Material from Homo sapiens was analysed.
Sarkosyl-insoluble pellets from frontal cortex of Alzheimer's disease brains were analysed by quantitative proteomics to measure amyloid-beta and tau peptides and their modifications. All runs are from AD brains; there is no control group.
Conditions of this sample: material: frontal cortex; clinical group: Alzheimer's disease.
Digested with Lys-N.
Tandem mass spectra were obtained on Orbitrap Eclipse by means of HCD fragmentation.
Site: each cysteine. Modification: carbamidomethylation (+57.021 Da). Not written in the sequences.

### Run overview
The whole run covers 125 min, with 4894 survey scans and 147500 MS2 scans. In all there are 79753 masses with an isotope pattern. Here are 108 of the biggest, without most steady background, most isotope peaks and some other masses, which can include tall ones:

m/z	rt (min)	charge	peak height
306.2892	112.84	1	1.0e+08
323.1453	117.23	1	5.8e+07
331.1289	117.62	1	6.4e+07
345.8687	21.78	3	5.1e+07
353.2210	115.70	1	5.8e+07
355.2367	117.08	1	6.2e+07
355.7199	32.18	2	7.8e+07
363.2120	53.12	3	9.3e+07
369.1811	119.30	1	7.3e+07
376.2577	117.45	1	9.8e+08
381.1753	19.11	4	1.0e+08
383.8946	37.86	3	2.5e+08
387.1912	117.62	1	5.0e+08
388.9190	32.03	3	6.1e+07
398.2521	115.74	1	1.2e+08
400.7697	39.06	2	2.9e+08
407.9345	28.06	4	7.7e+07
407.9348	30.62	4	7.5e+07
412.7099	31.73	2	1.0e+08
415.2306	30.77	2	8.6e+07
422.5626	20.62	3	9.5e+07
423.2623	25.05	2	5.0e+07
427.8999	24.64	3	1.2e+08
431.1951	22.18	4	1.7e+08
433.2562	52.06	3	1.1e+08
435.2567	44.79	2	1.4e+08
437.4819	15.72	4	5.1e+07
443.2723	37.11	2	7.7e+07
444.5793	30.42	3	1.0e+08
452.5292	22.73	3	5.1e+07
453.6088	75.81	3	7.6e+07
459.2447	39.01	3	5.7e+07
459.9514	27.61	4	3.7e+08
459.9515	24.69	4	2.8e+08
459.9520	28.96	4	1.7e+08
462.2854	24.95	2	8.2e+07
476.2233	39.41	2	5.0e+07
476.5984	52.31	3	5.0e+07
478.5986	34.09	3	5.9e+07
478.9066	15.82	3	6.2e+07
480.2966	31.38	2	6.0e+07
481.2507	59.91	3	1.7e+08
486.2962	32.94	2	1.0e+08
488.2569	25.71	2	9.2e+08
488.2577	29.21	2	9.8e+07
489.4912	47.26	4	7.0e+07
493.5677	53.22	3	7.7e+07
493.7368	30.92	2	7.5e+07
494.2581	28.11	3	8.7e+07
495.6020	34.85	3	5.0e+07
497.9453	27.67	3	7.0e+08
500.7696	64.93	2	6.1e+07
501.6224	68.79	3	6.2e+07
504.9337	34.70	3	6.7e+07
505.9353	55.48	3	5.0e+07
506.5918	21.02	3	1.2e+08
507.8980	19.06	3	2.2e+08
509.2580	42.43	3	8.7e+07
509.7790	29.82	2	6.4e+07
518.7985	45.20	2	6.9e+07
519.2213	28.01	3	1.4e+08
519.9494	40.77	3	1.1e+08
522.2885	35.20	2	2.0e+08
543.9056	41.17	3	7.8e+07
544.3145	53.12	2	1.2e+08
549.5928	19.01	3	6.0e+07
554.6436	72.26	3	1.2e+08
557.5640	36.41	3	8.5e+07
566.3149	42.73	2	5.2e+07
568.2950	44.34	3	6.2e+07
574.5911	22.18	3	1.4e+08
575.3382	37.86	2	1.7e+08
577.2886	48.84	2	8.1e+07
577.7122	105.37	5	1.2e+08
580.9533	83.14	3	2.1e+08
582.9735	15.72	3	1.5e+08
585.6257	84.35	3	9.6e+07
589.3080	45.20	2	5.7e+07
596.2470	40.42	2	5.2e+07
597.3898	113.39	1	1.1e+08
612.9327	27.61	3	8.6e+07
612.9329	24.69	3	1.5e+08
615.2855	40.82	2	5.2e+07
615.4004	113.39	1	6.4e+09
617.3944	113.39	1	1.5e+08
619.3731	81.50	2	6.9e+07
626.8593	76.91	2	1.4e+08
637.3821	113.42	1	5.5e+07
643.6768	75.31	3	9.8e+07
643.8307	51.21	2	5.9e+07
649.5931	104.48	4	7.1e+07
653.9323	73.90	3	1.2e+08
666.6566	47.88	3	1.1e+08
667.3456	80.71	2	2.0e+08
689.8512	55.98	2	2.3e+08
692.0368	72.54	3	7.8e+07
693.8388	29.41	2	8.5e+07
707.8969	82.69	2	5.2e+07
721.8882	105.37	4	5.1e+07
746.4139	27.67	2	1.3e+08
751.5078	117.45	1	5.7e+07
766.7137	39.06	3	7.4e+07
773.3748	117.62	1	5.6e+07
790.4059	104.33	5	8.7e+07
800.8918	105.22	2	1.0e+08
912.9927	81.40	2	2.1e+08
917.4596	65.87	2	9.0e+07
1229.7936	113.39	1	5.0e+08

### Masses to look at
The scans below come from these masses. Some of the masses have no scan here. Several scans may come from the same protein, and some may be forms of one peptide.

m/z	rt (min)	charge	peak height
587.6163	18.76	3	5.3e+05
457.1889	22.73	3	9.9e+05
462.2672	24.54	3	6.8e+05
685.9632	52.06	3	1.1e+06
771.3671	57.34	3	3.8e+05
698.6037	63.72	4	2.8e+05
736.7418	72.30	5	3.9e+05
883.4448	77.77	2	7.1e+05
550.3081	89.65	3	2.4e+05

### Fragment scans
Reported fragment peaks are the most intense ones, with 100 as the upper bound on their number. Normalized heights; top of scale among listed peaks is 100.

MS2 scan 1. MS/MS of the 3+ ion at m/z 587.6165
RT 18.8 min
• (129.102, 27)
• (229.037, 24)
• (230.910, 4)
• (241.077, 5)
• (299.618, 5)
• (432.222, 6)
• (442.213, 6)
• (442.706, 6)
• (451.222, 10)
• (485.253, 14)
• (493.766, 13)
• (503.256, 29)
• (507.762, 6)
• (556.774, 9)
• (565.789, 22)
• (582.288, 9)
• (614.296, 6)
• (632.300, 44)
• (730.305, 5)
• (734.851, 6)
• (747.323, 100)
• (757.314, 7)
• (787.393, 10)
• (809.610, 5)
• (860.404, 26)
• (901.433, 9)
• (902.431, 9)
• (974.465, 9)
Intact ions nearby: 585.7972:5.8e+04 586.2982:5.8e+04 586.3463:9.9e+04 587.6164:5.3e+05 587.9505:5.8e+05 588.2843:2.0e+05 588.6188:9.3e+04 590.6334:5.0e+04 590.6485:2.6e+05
Assigned peaks: y3 432.222, y4 503.256, y5 632.300, y6 747.323, y7 860.404, y8 974.465, b7 787.393, b8 901.433, b8^2 451.222, b9^2 507.762, y4-H2O 485.253, y5-H2O 614.296, y6-NH3 730.305, b8-H2O^2 442.213, b8-NH3^2 442.706, b13-NH3^2 734.851, b8 isotope 902.431
Candidates, best first: {"KQKGSEENLDEAREQ": 0.90}

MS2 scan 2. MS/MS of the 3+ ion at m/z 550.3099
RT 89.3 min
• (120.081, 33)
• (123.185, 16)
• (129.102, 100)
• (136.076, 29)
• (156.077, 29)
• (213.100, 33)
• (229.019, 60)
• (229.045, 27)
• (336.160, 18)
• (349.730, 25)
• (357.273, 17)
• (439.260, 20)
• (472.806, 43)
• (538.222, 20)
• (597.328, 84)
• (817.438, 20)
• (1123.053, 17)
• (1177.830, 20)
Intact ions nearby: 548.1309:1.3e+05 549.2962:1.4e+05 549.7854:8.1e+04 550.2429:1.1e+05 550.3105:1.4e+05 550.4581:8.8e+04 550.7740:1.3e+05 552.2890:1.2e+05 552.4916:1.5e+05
Assigned peaks: y1 156.077, y2 213.100, y4 439.260, y10^2 597.328
Candidates, best first: {"KLVDPQEMLRLLGH": 0.90}

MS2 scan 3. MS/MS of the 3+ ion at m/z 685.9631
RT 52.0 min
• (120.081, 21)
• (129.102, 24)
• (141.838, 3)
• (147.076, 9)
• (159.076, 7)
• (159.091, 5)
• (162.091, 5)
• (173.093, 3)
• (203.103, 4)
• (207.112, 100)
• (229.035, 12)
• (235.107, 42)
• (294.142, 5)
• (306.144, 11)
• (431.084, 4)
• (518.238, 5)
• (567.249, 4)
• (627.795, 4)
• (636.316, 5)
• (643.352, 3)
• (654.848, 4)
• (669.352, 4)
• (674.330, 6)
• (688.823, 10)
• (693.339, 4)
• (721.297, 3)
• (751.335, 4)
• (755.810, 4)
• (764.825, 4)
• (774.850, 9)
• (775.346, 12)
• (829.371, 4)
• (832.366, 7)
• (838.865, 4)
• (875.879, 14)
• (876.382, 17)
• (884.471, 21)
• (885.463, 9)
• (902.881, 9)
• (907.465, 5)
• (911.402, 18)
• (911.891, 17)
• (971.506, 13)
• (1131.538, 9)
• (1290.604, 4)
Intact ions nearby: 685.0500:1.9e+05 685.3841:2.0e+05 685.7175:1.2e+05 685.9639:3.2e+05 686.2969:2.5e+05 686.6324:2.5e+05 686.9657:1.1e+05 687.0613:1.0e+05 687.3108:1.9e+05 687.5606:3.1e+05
Assigned peaks: y1 147.076, y2 294.142, y4 518.238, y5 674.330, y7 884.471, y8 971.506, y9 1131.538, y12^2 688.823, y14^2 774.850, y15^2 832.366, y16^2 875.879, y17^2 911.402, b2 235.107, b3 306.144, y17-NH3^2 902.881, b16-H2O^2 829.371, a2 207.112, AS internal 159.076, F immonium 120.081, y14^2 isotope 775.346, y16^2 isotope 876.382
Candidates, best first: {"SFASDGDSGTCSPLRHSFQ": 0.99}

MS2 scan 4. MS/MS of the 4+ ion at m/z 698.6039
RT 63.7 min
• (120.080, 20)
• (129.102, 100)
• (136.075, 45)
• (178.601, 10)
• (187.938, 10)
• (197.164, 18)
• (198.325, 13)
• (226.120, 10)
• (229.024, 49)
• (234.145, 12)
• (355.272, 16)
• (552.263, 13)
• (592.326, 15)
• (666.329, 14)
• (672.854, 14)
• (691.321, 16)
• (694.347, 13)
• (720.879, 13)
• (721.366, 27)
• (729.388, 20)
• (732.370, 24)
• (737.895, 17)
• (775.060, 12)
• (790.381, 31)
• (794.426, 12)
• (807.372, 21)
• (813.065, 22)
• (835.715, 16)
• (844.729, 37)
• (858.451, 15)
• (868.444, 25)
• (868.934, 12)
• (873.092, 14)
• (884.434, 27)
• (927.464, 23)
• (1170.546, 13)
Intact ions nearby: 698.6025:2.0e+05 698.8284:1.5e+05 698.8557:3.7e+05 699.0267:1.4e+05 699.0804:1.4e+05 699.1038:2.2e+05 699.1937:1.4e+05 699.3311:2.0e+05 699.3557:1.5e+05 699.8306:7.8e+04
Assigned peaks: y2 234.145, y5 592.326, y6 721.366, y7 884.434, y19^2 1170.546, y20^3 813.065, b3 355.272, b11^2 672.854, b12^2 729.388, b14^2 868.444, y1-H2O 129.102, b12-NH3^2 720.879, parent-NH3^4 694.347, Y immonium 136.075
Candidates, best first: {"KLLPLNDCRYALYDATYETKESK": 0.90}

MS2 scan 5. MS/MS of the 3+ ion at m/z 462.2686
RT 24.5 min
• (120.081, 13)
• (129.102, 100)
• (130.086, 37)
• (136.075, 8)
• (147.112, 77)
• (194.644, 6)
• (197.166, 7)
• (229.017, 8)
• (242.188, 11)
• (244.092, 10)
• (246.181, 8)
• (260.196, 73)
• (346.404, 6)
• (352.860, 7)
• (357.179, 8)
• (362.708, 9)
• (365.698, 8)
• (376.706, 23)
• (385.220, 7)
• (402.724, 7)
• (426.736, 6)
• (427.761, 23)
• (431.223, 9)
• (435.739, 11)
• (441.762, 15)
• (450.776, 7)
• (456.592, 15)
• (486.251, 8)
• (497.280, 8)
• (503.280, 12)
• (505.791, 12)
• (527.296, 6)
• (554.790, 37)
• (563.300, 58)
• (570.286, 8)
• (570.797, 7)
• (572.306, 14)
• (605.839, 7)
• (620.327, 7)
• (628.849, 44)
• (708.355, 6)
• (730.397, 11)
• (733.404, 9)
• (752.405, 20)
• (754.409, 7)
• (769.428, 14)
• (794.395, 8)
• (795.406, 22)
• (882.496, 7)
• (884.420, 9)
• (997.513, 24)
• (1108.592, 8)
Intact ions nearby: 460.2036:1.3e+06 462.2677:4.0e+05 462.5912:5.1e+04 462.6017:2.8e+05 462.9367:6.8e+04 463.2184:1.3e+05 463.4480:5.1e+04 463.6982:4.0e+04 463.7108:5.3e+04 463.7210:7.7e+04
Assigned peaks: y1 147.112, y2 260.196, y4 503.280, y6 730.397, y9^2 572.306, y10^2 628.849, b2 242.188, b6 769.428, b6^2 385.220, b7^2 441.762, b8^2 505.791, b9^2 563.300, y1-H2O 129.102, y1-NH3 130.086, y4-NH3 486.251, y10-NH3^2 620.327, b6-NH3 752.405, b6-NH3^2 376.706, b8-NH3^2 497.280, b9-NH3^2 554.790, parent-NH3^3 456.592, QD internal 244.092
Candidates, best first: {"KIREQNLQDIK": 0.99}

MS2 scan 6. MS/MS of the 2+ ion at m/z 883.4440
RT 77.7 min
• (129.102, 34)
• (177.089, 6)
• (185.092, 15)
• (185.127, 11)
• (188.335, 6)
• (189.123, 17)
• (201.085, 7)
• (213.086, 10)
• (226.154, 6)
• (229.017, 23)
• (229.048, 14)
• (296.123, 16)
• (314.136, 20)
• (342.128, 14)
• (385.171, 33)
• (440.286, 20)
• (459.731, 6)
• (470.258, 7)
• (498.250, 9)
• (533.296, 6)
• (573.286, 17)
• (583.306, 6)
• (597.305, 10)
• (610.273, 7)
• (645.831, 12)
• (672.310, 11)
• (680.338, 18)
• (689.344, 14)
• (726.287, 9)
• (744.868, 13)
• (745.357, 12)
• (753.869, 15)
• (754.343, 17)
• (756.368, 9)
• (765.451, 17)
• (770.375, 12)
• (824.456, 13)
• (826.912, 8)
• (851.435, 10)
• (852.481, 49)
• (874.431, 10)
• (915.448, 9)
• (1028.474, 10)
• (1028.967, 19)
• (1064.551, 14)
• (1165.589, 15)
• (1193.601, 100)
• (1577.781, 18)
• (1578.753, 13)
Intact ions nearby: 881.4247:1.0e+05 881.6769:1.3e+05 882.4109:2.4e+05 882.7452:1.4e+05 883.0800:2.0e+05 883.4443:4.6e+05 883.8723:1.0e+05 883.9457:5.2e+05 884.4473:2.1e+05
Assigned peaks: y2 189.123, y6 573.286, b2 226.154, b4 440.286, b7 765.451, b8 852.481, b10 1064.551, b11 1193.601, b11^2 597.305, b12^2 645.831, b13^2 689.344, b14^2 753.869, b13-H2O^2 680.338, b14-H2O^2 744.868, b14-NH3^2 745.357, parent-H2O^2 874.431, SP internal 185.092, AL internal 185.127, EA internal 201.085, PD internal 213.086, EPS-H2O internal 296.123, EPS internal 314.136, PDE internal 342.128, PSEA internal 385.171
Candidates, best first: {"KPTLPDLSPDEPSEALG": 0.99}

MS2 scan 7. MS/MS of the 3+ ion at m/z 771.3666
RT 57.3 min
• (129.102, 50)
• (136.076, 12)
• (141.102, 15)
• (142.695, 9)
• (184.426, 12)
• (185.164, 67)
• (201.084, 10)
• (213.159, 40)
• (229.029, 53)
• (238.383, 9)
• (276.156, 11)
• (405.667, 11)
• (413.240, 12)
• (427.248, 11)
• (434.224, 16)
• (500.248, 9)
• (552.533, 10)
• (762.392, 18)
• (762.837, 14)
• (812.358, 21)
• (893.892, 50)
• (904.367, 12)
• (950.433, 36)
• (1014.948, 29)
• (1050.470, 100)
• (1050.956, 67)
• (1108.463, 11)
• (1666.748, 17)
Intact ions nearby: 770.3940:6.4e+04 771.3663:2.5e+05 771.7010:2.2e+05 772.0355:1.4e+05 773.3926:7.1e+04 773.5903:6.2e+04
Assigned peaks: y2 276.156, y4 434.224, y16^2 812.358, y17^2 893.892, y18^2 950.433, y19^2 1014.948, y20^2 1050.470, b2 213.159, b4 413.240, a2 185.164, Y immonium 136.076
Candidates, best first: {"VLAELYVSDREGSDATGDGTKE": 0.90}

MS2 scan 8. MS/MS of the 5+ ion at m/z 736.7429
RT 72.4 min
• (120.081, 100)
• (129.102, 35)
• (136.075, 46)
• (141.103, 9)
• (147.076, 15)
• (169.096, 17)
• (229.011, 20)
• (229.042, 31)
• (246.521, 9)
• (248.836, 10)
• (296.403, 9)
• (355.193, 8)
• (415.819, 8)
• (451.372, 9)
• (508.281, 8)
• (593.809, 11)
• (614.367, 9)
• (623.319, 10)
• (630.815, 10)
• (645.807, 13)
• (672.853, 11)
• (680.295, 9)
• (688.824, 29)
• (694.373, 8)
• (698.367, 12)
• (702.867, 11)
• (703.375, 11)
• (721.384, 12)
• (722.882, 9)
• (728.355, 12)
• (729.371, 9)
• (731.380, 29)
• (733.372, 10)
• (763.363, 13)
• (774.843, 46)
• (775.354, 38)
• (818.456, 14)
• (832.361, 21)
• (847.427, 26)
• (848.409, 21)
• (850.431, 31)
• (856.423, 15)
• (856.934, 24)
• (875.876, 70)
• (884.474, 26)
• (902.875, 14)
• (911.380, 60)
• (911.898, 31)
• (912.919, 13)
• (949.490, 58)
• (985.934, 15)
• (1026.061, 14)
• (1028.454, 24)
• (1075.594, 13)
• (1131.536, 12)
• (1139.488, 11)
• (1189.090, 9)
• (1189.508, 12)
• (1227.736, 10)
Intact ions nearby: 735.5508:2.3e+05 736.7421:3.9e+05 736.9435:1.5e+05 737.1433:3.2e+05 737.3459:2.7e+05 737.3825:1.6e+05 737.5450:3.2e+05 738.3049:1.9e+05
Relative to scan 3, the neutral mass is about 1623.81 Da heavier. The peaks in common include that scan's y1, y7, y9, y12^2, y14^2, y15^2 and y16^2.
Assigned peaks: y1 147.076, y7 884.474, y9 1131.536, y12^2 688.824, y14^2 774.843, y15^2 832.361, y16^2 875.876, y17^2 911.380, y19^2 1028.454, b2^2 129.102, b6 721.384, b7 850.431, b8 949.490, b13^2 702.867, b14^2 731.380, b16^2 856.423, y17-NH3^2 902.875, b6-H2O 703.375, b11-H2O^2 593.809, b14-NH3^2 722.882, b16-H2O^2 847.427, PA-CO internal 141.103, PA internal 169.096, F immonium 120.081, Y immonium 136.075
Candidates, best first: {"KKYSDVEVPASVTGYSFASDGDSGTCSPLRHSFQ": 0.90}

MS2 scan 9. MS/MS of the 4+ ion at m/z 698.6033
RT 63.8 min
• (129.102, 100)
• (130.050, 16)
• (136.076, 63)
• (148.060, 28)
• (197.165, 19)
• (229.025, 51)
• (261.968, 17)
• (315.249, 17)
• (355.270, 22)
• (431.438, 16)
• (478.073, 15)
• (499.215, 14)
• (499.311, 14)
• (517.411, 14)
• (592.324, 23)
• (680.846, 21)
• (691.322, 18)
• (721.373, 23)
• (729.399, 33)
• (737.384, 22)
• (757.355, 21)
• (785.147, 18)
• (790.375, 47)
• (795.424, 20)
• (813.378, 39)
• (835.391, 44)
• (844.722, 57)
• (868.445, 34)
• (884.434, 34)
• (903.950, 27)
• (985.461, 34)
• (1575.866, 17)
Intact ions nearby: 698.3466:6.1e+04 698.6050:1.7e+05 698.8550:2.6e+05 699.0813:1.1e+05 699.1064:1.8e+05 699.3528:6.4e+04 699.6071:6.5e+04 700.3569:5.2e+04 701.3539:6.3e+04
The same precursor as scan 4 and at about the same time. Recurring here: that scan's b3, b12^2, b14^2, y5, y6 and y7.
Assigned peaks: y5 592.324, y6 721.373, y7 884.434, b3 355.270, b12^2 729.399, b14^2 868.445, y1-H2O 129.102, Y immonium 136.076
Candidates, best first: {"KLLPLNDCRYALYDATYETKESK": 0.90}

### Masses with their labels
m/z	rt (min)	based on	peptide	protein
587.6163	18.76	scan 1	KQKGSEENLDEAREQ	ADD1
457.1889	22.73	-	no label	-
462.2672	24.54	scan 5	KIREQNLQDIK	ADD1
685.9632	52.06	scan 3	SFASDGDSGTCSPLRHSFQ	ADD1
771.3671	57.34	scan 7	VLAELYVSDREGSDATGDGTKE	NARS1
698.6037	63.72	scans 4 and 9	KLLPLNDCRYALYDATYETKESK	CFL2
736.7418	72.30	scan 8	KKYSDVEVPASVTGYSFASDGDSGTCSPLRHSFQ	ADD1
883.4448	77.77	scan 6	KPTLPDLSPDEPSEALG	ADD1
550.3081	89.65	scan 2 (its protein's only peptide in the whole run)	KLVDPQEMLRLLGH	FDXR (rests on one peptide)

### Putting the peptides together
- Scans 1, 3, 5, 6 and 8: 5 peptides of Alpha-adducin (ADD1, P35611). These scans cover residues 405-438, 505-515, 582-596 and 638-654 of its 737 residues.